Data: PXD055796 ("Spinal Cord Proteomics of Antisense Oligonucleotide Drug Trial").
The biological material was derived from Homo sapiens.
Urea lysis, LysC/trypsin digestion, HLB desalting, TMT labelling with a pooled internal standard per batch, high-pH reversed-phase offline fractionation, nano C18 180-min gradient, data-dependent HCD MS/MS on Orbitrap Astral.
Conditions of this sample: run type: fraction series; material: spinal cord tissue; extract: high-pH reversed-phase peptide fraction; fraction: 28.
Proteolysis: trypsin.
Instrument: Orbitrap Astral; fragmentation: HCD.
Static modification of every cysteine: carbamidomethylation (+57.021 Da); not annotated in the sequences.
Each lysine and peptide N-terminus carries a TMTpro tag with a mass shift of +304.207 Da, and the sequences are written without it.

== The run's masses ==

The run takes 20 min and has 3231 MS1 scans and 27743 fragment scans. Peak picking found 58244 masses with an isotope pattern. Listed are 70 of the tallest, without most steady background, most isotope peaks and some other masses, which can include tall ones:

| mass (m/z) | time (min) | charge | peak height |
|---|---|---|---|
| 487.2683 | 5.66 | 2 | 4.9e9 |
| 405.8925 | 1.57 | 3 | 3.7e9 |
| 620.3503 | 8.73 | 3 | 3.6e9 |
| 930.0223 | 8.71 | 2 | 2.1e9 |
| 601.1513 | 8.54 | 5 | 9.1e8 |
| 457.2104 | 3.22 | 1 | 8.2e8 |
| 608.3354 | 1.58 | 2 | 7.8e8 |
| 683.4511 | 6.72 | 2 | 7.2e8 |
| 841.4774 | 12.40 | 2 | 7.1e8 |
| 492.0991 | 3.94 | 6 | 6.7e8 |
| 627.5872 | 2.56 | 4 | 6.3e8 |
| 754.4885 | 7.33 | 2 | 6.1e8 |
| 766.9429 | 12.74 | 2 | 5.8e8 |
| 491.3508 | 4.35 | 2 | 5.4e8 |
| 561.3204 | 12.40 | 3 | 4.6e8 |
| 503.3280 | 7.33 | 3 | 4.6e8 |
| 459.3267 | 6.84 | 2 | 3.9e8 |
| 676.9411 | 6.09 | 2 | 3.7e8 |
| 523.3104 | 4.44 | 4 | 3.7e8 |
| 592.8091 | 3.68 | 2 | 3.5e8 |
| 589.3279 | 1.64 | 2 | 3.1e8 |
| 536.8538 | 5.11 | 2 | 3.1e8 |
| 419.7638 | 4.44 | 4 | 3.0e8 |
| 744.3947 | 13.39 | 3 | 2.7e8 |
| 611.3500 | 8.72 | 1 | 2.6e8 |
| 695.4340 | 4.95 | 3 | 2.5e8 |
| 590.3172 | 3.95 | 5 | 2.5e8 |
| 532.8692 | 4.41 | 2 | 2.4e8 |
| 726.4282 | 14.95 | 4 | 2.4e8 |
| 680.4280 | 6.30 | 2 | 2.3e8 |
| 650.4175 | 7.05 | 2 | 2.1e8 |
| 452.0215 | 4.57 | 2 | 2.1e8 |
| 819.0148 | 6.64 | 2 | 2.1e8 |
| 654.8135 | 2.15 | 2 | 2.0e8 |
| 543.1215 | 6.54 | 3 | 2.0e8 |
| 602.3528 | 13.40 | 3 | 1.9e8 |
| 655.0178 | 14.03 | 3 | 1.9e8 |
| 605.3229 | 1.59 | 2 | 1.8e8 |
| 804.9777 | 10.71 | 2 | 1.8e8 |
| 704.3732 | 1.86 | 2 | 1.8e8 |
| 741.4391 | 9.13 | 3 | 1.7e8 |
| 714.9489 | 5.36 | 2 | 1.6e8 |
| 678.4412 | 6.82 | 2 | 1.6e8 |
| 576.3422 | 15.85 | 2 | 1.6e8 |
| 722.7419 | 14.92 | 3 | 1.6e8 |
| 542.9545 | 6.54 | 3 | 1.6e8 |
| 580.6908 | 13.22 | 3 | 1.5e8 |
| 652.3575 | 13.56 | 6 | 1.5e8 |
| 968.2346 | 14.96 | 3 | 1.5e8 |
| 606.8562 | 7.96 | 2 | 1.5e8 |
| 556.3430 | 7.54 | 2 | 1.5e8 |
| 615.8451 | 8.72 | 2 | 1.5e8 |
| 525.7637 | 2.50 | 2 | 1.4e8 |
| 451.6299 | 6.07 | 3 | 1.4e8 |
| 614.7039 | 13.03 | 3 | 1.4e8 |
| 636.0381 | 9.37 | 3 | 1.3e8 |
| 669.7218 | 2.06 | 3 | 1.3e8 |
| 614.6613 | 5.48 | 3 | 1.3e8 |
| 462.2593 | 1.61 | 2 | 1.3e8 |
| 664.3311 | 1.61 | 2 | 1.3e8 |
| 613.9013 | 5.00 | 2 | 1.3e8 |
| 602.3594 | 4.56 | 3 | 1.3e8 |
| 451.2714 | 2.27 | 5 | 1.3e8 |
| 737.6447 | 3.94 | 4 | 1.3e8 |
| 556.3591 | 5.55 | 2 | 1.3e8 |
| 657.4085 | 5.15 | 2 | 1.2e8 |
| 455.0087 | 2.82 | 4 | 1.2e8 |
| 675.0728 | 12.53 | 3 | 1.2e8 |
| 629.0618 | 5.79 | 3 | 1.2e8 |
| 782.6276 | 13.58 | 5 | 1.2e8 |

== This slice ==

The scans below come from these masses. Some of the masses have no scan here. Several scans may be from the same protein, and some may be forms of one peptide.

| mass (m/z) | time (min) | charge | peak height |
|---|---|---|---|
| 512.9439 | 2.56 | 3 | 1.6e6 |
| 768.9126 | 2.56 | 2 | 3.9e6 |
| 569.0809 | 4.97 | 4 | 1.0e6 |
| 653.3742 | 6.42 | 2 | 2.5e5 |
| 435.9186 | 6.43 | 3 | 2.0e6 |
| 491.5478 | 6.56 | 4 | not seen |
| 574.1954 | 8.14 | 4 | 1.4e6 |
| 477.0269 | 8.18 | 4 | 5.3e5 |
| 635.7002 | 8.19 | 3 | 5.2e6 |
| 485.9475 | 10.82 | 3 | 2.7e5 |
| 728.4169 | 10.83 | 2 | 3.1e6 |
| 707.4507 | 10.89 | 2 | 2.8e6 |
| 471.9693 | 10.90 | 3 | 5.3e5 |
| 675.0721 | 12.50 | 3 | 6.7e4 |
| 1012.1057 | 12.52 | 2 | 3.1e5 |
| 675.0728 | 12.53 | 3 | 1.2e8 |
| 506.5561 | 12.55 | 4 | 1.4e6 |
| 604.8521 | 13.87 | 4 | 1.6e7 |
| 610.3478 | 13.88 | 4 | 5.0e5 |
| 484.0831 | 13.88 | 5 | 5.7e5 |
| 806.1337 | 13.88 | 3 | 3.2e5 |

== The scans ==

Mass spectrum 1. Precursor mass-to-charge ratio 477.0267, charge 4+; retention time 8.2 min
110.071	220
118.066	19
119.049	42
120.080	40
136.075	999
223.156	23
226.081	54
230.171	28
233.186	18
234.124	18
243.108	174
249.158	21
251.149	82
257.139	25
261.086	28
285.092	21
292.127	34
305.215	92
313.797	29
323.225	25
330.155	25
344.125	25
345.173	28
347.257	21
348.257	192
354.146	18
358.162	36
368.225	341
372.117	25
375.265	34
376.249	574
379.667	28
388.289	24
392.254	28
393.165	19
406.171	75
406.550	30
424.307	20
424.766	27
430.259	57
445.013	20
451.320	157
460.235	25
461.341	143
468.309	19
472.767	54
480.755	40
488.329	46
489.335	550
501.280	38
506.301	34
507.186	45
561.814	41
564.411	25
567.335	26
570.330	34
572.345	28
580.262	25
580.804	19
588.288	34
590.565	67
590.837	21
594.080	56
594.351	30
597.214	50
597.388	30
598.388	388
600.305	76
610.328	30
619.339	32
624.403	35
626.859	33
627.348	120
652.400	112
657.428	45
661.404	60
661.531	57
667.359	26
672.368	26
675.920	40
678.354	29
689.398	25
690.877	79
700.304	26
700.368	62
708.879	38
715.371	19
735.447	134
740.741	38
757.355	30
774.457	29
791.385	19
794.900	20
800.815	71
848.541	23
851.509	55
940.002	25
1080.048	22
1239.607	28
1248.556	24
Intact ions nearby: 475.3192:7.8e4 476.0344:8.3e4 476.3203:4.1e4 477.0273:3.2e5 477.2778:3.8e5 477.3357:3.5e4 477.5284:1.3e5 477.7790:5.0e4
Possible identities:
* ALYNQYIHFK | 99%
Peak annotations: 110.071 -> immonium H, 120.080 -> immonium F, 136.075 -> immonium Y, 223.156 -> int. IH-CO, 243.108 -> int. NQ, 251.149 -> int. IH, 292.127 -> int. QY, 305.215 -> whole tag, 348.257 -> a1, 368.225 -> y3 2+, 376.249 -> b1, 406.171 -> int. YNQ, 424.766 -> y4 2+, 451.320 -> y1, 461.341 -> a2, 472.767 -> parent-NH3 4+, 489.335 -> b2, 506.301 -> y5 2+, 561.814 -> y6-NH3 2+, 570.330 -> y6 2+, 598.388 -> y2, 624.403 -> a3, 627.348 -> y7 2+, 652.400 -> b3, 700.368 -> y8-NH3 2+, 708.879 -> y8 2+, 735.447 -> y3, 848.541 -> y4

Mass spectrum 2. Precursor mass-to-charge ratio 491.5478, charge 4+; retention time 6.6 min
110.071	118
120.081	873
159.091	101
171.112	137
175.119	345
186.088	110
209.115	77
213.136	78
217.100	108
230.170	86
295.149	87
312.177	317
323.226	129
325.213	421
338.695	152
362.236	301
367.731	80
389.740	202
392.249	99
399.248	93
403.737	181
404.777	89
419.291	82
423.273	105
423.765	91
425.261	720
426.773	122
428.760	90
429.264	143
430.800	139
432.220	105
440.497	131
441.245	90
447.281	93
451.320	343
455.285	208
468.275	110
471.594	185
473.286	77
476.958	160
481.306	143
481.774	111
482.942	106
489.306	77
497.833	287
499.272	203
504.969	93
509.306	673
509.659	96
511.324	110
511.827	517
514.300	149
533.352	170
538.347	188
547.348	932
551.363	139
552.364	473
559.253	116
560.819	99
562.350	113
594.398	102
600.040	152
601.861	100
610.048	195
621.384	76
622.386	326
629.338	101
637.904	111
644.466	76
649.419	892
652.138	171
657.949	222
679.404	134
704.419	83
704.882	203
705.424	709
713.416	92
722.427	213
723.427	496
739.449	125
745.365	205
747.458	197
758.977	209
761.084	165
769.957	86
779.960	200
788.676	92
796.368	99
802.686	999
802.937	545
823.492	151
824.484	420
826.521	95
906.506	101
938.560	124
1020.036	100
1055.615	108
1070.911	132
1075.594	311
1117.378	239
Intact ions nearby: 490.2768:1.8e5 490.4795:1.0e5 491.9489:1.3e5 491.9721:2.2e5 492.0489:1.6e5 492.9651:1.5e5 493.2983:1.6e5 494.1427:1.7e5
Possible identities:
* KDGLAFNALIHR | 99%
Peak annotations: 110.071 -> immonium H, 120.081 -> immonium F, 175.119 -> y1, 213.136 -> y3 2+, 295.149 -> y2-NH3, 312.177 -> y2, 425.261 -> y3, 426.773 -> b2 2+, 455.285 -> b3 2+, 511.827 -> b4 2+, 538.347 -> y4, 547.348 -> b5 2+, 704.419 -> b8-H2O 2+, 713.416 -> b8 2+, 723.427 -> y6, 769.957 -> b9 2+, 826.521 -> b10 2+

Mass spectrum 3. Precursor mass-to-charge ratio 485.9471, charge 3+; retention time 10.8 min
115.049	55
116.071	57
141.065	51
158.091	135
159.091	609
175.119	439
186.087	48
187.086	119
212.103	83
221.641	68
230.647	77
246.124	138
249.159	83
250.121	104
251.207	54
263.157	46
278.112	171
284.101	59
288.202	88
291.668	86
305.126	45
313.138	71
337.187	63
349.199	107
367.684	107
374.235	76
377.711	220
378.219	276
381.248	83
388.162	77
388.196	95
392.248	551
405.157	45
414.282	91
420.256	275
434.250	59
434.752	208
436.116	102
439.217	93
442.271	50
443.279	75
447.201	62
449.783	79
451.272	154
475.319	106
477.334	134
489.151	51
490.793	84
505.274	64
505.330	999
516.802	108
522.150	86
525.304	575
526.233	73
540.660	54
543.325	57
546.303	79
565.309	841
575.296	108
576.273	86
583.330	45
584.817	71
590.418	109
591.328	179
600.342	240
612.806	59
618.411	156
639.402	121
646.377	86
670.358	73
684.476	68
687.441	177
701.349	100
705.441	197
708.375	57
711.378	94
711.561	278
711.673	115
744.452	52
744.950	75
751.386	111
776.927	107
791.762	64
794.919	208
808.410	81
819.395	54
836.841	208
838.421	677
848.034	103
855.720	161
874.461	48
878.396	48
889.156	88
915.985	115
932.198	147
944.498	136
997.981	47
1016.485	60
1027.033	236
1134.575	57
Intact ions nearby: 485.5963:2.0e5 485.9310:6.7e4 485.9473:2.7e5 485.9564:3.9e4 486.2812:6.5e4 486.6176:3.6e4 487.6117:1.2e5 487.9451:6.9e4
Possible identities:
* SLISWNYLR | 99%
Peak annotations: 158.091 -> y1-NH3, 159.091 -> immonium W, 175.119 -> y1, 288.202 -> y2, 367.684 -> y5-NH3 2+, 388.162 -> int. SWN, 392.248 -> b1, 451.272 -> y3, 477.334 -> a2, 505.330 -> b2, 565.309 -> y4, 590.418 -> a3, 618.411 -> b3, 687.441 -> b4-H2O, 705.441 -> b4, 751.386 -> y5, 838.421 -> y6

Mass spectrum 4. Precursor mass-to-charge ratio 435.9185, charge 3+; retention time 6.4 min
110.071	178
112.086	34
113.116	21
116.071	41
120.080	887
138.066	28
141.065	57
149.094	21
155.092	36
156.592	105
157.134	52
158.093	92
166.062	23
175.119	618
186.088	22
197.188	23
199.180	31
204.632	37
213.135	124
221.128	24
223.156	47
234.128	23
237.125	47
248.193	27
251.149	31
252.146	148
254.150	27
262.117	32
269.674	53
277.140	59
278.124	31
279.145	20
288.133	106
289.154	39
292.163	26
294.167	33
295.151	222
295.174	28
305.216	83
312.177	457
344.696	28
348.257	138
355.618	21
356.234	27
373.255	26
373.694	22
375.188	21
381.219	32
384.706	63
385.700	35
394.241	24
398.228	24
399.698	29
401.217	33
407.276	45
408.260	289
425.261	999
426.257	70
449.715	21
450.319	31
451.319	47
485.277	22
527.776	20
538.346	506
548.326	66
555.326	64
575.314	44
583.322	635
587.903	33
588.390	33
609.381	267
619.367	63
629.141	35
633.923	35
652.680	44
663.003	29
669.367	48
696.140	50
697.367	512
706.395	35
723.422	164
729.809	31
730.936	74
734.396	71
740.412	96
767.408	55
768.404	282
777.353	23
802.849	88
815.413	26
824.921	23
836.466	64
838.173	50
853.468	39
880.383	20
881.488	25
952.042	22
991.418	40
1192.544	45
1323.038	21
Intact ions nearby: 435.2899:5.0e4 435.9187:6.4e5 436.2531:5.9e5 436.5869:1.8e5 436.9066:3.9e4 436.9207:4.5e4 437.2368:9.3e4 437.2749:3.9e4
Possible identities:
* MFNALIHR | 99%
Peak annotations: 110.071 -> immonium H, 112.086 -> immonium R-NH3, 120.080 -> immonium F, 156.592 -> y2 2+, 158.093 -> y1-NH3, 175.119 -> y1, 186.088 -> int. NA, 213.135 -> y3 2+, 223.156 -> int. IH-CO, 251.149 -> int. IH, 262.117 -> int. FN, 269.674 -> y4 2+, 294.167 -> y2-H2O, 295.151 -> y2-NH3, 305.216 -> whole tag, 312.177 -> y2, 408.260 -> a1, 425.261 -> y3, 538.346 -> y4, 555.326 -> a2, 583.322 -> b2, 609.381 -> y5, 669.367 -> a3, 697.367 -> b3, 706.395 -> y6-NH3, 723.422 -> y6, 740.412 -> a4, 768.404 -> b4, 853.468 -> y7-NH3, 881.488 -> b5

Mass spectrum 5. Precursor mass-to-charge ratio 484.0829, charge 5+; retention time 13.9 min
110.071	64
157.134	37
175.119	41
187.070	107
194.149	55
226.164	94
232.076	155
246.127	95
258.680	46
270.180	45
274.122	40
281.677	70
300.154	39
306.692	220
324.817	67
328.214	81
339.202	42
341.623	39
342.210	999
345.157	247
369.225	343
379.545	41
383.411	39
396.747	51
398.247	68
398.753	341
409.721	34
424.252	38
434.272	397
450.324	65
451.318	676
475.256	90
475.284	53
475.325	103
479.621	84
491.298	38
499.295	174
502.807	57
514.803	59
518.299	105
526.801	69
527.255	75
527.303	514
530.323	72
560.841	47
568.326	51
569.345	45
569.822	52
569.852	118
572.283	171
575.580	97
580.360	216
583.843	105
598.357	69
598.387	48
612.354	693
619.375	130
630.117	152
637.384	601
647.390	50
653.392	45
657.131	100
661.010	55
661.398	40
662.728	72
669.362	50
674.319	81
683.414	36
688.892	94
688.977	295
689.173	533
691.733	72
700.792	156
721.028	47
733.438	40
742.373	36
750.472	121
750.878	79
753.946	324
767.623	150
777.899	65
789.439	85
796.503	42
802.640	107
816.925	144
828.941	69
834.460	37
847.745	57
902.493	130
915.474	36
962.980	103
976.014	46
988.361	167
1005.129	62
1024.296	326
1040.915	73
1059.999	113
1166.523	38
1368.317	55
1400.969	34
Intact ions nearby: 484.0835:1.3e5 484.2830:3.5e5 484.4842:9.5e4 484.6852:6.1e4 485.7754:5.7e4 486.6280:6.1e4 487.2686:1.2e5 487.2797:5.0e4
Possible identities:
* VAHALAEGLGVIACIGEK | 99%
Peak annotations: 110.071 -> immonium H, 187.070 -> int. EG, 226.164 -> y1 2+, 232.076 -> int. AC, 246.127 -> int. CI-CO, 270.180 -> int. LGV, 274.122 -> int. CI, 281.677 -> y2-H2O 2+, 300.154 -> int. EGL, 306.692 -> b3 2+, 342.210 -> b4 2+, 345.157 -> int. IAC, 398.753 -> b5 2+, 434.272 -> b6 2+, 451.318 -> y1, 475.325 -> b2, 518.299 -> b8-H2O 2+, 527.303 -> b8 2+, 580.360 -> y2, 583.843 -> b9 2+, 612.354 -> b10 2+, 619.375 -> y3-H2O, 637.384 -> y3, 683.414 -> b4, 733.438 -> y4-NH3, 750.472 -> y4, 753.946 -> b13 2+, 796.503 -> b5

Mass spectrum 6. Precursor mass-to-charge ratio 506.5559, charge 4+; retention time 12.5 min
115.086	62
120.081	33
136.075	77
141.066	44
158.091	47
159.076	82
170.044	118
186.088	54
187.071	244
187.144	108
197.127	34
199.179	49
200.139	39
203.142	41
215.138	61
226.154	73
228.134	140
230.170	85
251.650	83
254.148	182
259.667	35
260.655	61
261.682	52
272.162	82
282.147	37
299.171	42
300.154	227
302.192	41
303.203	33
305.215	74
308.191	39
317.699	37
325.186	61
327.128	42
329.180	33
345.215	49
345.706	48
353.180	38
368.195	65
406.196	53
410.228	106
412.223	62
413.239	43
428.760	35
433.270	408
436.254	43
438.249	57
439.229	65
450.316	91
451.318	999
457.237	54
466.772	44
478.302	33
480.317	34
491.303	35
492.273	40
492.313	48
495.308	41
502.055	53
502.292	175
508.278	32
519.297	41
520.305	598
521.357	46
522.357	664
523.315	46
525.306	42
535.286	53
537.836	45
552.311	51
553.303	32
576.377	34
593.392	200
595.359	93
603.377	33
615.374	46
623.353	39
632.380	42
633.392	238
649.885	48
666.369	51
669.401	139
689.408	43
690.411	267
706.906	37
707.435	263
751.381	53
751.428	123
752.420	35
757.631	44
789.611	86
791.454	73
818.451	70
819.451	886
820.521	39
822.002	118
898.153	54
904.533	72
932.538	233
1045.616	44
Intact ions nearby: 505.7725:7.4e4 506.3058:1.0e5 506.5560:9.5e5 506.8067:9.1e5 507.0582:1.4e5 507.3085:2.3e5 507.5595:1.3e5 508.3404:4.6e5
Possible identities:
* QSLGELIGTLNAAK | 99%
Peak annotations: 141.066 -> int. GT-H2O, 158.091 -> int. NA-CO, 159.076 -> int. GT, 186.088 -> int. NA, 187.071 -> int. GE, 187.144 -> int. TL-CO, 197.127 -> int. TL-H2O, 200.139 -> int. LN-CO, 215.138 -> int. TL, 228.134 -> int. LN, 254.148 -> int. IGT-H2O, 261.682 -> y2 2+, 272.162 -> int. IGT, 282.147 -> int. LGE-H2O, 299.171 -> int. LNA, 300.154 -> int. LGE, 305.215 -> whole tag, 329.180 -> int. TLN, 345.706 -> y4-NH3 2+, 413.239 -> int. LGEL, 433.270 -> b1, 451.318 -> y1, 492.313 -> a2, 502.055 -> parent-H2O 4+, 520.305 -> b2, 522.357 -> y2, 593.392 -> y3, 615.374 -> b3-H2O, 633.392 -> b3, 690.411 -> b4, 707.435 -> y4, 791.454 -> a5, 819.451 -> b5, 820.521 -> y5, 904.533 -> y6-NH3, 932.538 -> b6, 1045.616 -> b7

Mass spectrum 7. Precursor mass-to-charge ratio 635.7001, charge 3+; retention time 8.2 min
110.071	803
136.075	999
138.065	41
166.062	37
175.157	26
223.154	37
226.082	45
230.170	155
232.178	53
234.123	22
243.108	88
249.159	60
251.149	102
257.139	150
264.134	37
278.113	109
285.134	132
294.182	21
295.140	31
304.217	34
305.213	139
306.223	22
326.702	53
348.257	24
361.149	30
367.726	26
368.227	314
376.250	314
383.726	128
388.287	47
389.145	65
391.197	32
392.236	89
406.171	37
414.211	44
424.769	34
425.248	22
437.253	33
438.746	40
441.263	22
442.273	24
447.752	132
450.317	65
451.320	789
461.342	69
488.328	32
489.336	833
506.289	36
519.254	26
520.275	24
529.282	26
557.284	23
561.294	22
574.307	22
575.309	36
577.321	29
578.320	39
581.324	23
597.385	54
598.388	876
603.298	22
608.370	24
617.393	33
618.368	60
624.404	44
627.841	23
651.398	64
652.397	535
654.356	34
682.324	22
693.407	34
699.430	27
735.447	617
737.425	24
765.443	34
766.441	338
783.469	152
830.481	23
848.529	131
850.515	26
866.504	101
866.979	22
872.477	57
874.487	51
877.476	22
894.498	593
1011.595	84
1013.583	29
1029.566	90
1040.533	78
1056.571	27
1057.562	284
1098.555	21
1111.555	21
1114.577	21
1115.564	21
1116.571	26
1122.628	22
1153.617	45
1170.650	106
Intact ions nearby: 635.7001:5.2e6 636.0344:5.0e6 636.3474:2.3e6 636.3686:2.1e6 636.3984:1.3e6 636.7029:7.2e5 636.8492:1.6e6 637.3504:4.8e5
Same neutral mass as scan 1, in a different charge state and at about the same time. Shared peaks include scan 1's b2, b3, y1, y2, y3, y3 2+, y4 and y4 2+.
Possible identities:
* ALYNQYIHFK | 99%
Peak annotations: 110.071 -> immonium H, 136.075 -> immonium Y, 223.154 -> int. IH-CO, 243.108 -> int. NQ, 251.149 -> int. IH, 257.139 -> int. HF-CO, 278.113 -> int. YN, 285.134 -> int. HF, 305.213 -> whole tag, 348.257 -> a1, 368.227 -> y3 2+, 376.250 -> b1, 391.197 -> int. LYN, 406.171 -> int. YNQ, 414.211 -> int. YIH, 424.769 -> y4 2+, 451.320 -> y1, 461.342 -> a2, 489.336 -> b2, 519.254 -> int. LYNQ, 598.388 -> y2, 624.404 -> a3, 652.397 -> b3, 654.356 -> b8 2+, 735.447 -> y3, 766.441 -> b4, 848.529 -> y4, 866.504 -> a5, 877.476 -> b5-NH3, 894.498 -> b5, 1011.595 -> y5, 1029.566 -> a6, 1040.533 -> b6-NH3, 1057.562 -> b6, 1122.628 -> y6-NH3, 1153.617 -> b7-NH3, 1170.650 -> b7

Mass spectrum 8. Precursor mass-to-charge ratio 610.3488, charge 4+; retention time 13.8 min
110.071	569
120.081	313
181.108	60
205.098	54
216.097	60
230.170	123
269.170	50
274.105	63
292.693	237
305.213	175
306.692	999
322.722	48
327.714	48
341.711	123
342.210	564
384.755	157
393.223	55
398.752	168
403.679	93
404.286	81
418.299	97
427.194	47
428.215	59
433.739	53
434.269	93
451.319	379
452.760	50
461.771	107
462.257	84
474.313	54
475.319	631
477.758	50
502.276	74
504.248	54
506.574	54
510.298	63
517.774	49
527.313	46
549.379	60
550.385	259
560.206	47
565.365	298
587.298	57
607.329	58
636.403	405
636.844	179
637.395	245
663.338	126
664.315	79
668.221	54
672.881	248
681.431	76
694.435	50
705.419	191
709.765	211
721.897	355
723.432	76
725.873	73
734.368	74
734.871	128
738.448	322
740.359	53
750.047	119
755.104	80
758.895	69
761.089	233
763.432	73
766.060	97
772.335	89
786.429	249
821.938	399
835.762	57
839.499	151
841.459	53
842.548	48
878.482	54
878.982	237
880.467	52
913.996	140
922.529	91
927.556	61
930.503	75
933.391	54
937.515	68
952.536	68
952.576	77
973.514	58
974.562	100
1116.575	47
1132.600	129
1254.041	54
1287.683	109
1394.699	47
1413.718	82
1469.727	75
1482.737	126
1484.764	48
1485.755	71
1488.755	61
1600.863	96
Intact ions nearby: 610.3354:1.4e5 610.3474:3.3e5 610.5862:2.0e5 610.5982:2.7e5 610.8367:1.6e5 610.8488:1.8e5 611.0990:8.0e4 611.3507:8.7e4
Possible identities: unknown

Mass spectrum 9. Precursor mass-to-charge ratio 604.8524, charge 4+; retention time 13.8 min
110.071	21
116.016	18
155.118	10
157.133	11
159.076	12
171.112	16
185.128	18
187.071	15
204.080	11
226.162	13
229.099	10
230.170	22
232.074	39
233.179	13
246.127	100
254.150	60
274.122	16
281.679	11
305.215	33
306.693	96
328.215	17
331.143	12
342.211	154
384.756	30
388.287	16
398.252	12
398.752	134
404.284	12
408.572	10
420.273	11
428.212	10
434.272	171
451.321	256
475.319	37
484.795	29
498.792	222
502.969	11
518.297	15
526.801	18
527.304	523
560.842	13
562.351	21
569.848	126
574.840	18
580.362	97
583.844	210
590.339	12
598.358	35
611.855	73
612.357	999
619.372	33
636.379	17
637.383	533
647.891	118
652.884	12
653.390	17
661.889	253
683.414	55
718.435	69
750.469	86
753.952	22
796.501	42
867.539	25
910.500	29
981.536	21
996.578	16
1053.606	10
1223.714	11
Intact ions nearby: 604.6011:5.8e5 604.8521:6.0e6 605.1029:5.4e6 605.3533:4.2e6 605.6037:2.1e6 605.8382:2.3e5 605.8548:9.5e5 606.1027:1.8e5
The same neutral mass as scan 5, in a different charge state and at about the same time. Shared peaks include scan 5's b9 2+, b10 2+, b13 2+, y1, y1 2+, y2, y3 and y4.
Possible identities:
* VAHALAEGLGVIACIGEK | 99%
Peak annotations: 110.071 -> immonium H, 157.133 -> int. AL-CO, 159.076 -> int. EG-CO, 171.112 -> int. GL, 185.128 -> int. AL, 187.071 -> int. EG, 204.080 -> int. AC-CO, 226.162 -> y1 2+, 232.074 -> int. AC, 246.127 -> int. CI-CO, 274.122 -> int. CI, 281.679 -> y2-H2O 2+, 305.215 -> whole tag, 306.693 -> b3 2+, 331.143 -> int. CIG, 342.211 -> b4 2+, 398.752 -> b5 2+, 404.284 -> b1, 434.272 -> b6 2+, 451.321 -> y1, 475.319 -> b2, 498.792 -> b7 2+, 518.297 -> b8-H2O 2+, 527.304 -> b8 2+, 562.351 -> y2-H2O, 574.840 -> b9-H2O 2+, 580.362 -> y2, 583.844 -> b9 2+, 612.357 -> b10 2+, 619.372 -> y3-H2O, 637.383 -> y3, 652.884 -> b11-H2O 2+, 653.390 -> b11-H2O 2+ 13C, 661.889 -> b11 2+, 683.414 -> b4, 718.435 -> b12 2+, 750.469 -> y4, 753.952 -> b13 2+, 796.501 -> b5, 867.539 -> b6, 910.500 -> y5, 981.536 -> y6, 996.578 -> b7, 1053.606 -> b8, 1223.714 -> b10

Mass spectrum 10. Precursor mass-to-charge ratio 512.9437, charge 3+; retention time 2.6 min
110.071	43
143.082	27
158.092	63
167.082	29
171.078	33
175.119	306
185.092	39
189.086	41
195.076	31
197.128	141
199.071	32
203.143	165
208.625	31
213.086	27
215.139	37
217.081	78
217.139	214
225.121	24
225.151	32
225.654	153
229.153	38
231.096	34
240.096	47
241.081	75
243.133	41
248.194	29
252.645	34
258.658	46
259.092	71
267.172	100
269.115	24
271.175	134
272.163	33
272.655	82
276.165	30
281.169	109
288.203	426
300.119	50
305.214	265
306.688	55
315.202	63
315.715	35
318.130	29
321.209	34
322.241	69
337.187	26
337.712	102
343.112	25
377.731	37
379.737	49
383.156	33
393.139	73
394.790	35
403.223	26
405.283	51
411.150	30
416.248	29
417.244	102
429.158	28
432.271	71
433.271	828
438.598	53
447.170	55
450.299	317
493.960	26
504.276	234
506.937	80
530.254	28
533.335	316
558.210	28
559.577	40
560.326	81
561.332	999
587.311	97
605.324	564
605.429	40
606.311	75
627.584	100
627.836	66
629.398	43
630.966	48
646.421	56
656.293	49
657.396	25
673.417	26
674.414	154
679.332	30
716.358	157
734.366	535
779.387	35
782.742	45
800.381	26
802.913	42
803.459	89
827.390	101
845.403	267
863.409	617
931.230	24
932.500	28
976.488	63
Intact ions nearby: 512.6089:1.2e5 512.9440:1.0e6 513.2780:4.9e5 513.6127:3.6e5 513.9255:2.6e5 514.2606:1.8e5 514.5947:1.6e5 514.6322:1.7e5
Possible identities:
* QQLEETSEIR | 99%
Peak annotations: 158.092 -> y1-NH3, 171.078 -> int. TS-H2O, 175.119 -> y1, 189.086 -> int. TS, 199.071 -> int. SE-H2O, 213.086 -> int. ET-H2O, 215.139 -> int. LE-CO, 217.081 -> int. SE, 225.121 -> int. LE-H2O, 231.096 -> int. ET, 241.081 -> int. EE-H2O, 243.133 -> int. LE, 252.645 -> y4 2+, 259.092 -> int. EE, 271.175 -> y2-NH3, 288.203 -> y2, 300.119 -> int. ETS-H2O, 305.214 -> whole tag, 318.130 -> int. ETS, 417.244 -> y3, 433.271 -> b1, 447.170 -> int. EETS, 504.276 -> y4, 506.937 -> parent-H2O 3+, 533.335 -> a2, 561.332 -> b2, 587.311 -> y5-H2O, 605.324 -> y5, 646.421 -> a3, 674.414 -> b3, 716.358 -> y6-H2O, 734.366 -> y6, 803.459 -> b4, 845.403 -> y7-H2O, 863.409 -> y7, 932.500 -> b5, 976.488 -> y8

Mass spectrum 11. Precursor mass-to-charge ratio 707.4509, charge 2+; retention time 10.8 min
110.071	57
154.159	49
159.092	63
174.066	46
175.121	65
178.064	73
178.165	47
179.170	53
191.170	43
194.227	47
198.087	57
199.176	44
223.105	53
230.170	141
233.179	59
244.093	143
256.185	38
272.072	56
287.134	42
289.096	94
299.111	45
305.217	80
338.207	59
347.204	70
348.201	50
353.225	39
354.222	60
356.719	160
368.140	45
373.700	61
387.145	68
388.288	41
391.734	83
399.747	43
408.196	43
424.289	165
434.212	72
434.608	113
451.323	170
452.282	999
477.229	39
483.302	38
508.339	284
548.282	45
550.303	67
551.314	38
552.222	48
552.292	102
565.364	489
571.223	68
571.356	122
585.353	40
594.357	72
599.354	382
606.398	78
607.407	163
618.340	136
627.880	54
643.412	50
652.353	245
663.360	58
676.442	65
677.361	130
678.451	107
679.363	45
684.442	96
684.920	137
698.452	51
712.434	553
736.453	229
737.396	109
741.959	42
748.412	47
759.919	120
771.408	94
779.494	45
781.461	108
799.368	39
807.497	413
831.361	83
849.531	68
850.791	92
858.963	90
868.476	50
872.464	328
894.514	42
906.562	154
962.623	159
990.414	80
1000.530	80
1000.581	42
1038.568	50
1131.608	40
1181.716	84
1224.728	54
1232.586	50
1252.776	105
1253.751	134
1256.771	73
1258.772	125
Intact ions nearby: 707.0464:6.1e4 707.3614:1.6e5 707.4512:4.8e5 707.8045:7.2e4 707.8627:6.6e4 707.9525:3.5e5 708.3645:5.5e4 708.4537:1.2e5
Possible identities:
* FLLEVGK | 99%
Peak annotations: 424.289 -> a1, 451.323 -> y1, 452.282 -> b1, 508.339 -> y2, 565.364 -> b2, 607.407 -> y3, 678.451 -> b3, 698.452 -> parent-H2O 2+, 736.453 -> y4, 779.494 -> a4, 807.497 -> b4, 849.531 -> y5, 906.562 -> b5, 962.623 -> y6

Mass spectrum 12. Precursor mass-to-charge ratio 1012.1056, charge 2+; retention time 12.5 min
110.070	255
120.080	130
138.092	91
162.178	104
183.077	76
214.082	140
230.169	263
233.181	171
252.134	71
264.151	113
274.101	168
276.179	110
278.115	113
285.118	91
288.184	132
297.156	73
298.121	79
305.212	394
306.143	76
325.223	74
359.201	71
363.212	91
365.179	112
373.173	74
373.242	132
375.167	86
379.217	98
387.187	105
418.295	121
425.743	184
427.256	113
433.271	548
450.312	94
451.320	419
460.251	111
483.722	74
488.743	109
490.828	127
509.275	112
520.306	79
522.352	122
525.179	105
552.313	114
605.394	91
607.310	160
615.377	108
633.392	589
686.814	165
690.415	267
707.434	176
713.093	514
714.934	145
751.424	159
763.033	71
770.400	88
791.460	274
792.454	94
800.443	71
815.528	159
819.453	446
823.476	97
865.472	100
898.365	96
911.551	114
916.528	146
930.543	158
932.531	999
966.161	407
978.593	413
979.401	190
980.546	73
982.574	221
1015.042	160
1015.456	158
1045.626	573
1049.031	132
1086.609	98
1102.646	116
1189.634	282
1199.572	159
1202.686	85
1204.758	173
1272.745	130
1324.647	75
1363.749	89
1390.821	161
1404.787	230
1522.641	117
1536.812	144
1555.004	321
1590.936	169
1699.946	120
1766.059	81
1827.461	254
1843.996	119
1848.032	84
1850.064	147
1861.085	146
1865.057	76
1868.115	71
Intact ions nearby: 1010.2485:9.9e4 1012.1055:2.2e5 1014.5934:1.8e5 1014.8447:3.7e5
The same neutral mass as scan 6, at another charge and at about the same time. Shared peaks include that scan's b3, b4, b5, b6, b7, y1, y2 and y4.
Possible identities:
* QSLGELIGTLNAAK | 99%
Peak annotations: 305.212 -> whole tag, 387.187 -> int. SLGE, 433.271 -> b1, 451.320 -> y1, 520.306 -> b2, 522.352 -> y2, 605.394 -> a3, 615.377 -> b3-H2O, 633.392 -> b3, 690.415 -> b4, 707.434 -> y4, 791.460 -> a5, 819.453 -> b5, 932.531 -> b6, 978.593 -> y7, 1045.626 -> b7, 1102.646 -> b8, 1204.758 -> y9, 1390.821 -> y11, 1590.936 -> y13

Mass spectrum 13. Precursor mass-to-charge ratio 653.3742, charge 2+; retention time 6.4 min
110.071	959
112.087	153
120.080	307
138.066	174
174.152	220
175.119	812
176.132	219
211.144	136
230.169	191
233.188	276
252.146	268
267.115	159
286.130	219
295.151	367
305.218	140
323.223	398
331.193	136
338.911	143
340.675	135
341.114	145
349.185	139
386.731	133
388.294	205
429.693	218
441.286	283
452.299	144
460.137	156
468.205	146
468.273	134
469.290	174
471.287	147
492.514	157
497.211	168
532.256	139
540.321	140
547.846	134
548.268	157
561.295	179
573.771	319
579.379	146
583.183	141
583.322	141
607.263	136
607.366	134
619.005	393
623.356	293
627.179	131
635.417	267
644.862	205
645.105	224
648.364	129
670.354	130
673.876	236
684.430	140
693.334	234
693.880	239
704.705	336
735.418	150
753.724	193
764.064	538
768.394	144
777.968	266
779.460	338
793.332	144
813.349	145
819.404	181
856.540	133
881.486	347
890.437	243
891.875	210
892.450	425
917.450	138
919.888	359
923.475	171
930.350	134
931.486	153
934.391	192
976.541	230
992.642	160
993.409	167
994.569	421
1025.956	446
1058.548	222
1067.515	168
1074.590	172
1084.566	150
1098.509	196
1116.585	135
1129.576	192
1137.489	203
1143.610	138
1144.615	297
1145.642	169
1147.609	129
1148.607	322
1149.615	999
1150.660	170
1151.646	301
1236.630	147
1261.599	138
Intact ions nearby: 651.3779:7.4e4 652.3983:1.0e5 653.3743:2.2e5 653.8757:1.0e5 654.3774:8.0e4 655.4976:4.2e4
The same neutral mass as scan 4, in a different charge state and at about the same time. Recurring here: scan 4's b2, b5 and y1.
Possible identities:
* MFNALIHR | 95%
Peak annotations: 110.071 -> immonium H, 112.087 -> immonium R-NH3, 120.080 -> immonium F, 175.119 -> y1, 295.151 -> y2-NH3, 583.322 -> b2, 644.862 -> parent-NH3 2+, 881.486 -> b5, 994.569 -> b6

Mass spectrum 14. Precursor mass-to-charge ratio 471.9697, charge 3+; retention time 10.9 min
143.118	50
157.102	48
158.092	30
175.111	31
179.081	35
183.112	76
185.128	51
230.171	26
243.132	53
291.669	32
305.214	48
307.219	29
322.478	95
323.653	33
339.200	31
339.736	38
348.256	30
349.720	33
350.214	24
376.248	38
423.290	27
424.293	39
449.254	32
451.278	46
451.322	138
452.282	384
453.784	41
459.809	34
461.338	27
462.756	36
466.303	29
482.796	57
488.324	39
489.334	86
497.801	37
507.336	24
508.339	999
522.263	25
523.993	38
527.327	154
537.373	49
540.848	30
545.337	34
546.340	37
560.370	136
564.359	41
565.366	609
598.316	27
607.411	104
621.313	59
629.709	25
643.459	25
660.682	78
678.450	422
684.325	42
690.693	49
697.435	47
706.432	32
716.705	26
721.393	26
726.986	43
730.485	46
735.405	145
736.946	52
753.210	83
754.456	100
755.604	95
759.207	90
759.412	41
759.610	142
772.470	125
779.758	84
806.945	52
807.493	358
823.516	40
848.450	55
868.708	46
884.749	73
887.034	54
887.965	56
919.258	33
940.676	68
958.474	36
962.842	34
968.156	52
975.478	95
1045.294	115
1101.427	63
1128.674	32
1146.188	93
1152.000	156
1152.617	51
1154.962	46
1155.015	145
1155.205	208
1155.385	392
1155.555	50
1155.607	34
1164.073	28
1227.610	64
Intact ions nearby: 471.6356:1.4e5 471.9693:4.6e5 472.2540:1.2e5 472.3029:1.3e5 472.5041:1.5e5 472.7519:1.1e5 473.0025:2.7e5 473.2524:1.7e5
The same neutral mass as scan 11, in a different charge state and at about the same time. Recurring here: scan 11's b1, b2, b3, b4, y1, y2 and y3.
Possible identities:
* FLLEVGK | 99%
Peak annotations: 305.214 -> whole tag, 451.322 -> y1, 452.282 -> b1, 508.339 -> y2, 537.373 -> a2, 565.366 -> b2, 607.411 -> y3, 678.450 -> b3, 807.493 -> b4

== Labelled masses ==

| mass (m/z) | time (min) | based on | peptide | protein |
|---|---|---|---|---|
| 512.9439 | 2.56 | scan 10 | QQLEETSEIR | MACF1 |
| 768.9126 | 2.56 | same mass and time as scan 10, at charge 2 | QQLEETSEIR | MACF1 |
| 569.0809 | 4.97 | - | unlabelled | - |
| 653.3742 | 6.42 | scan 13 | MFNALIHR | MACF1 |
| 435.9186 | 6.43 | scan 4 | MFNALIHR | MACF1 |
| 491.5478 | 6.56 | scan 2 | KDGLAFNALIHR | ACTN4 |
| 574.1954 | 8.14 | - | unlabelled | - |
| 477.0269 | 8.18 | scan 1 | ALYNQYIHFK | MACF1 |
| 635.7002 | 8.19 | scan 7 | ALYNQYIHFK | MACF1 |
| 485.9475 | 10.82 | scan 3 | SLISWNYLR | MACF1 |
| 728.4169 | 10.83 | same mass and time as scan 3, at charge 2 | SLISWNYLR | MACF1 |
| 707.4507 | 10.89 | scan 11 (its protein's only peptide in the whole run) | FLLEVGK | SV2C (rests on one peptide) |
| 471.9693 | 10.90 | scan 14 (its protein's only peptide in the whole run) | FLLEVGK | SV2C (rests on one peptide) |
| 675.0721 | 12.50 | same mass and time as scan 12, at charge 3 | QSLGELIGTLNAAK | TPI1 |
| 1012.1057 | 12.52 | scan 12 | QSLGELIGTLNAAK | TPI1 |
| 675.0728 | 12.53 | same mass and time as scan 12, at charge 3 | QSLGELIGTLNAAK | TPI1 |
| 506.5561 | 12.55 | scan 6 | QSLGELIGTLNAAK | TPI1 |
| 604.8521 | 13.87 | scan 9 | VAHALAEGLGVIACIGEK | TPI1 |
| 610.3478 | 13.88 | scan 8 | unlabelled | - |
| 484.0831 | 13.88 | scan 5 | VAHALAEGLGVIACIGEK | TPI1 |
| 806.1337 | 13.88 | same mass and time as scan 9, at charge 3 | VAHALAEGLGVIACIGEK | TPI1 |

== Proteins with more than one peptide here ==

- Scans 1, 3, 4, 7, 10 and 13: 4 peptides of Microtubule-actin cross-linking factor 1, isoforms 1/2/3/4/5 (MACF1, Q9UPN3). These scans cover residues 228-235, 351-360, 956-964 and 4726-4735 of its 7388 residues.
- Scans 5, 6, 9 and 12: 2 peptides of Triosephosphate isomerase (TPI1, P60174). These scans cover residues 20-33 and 114-131 of its 249 residues.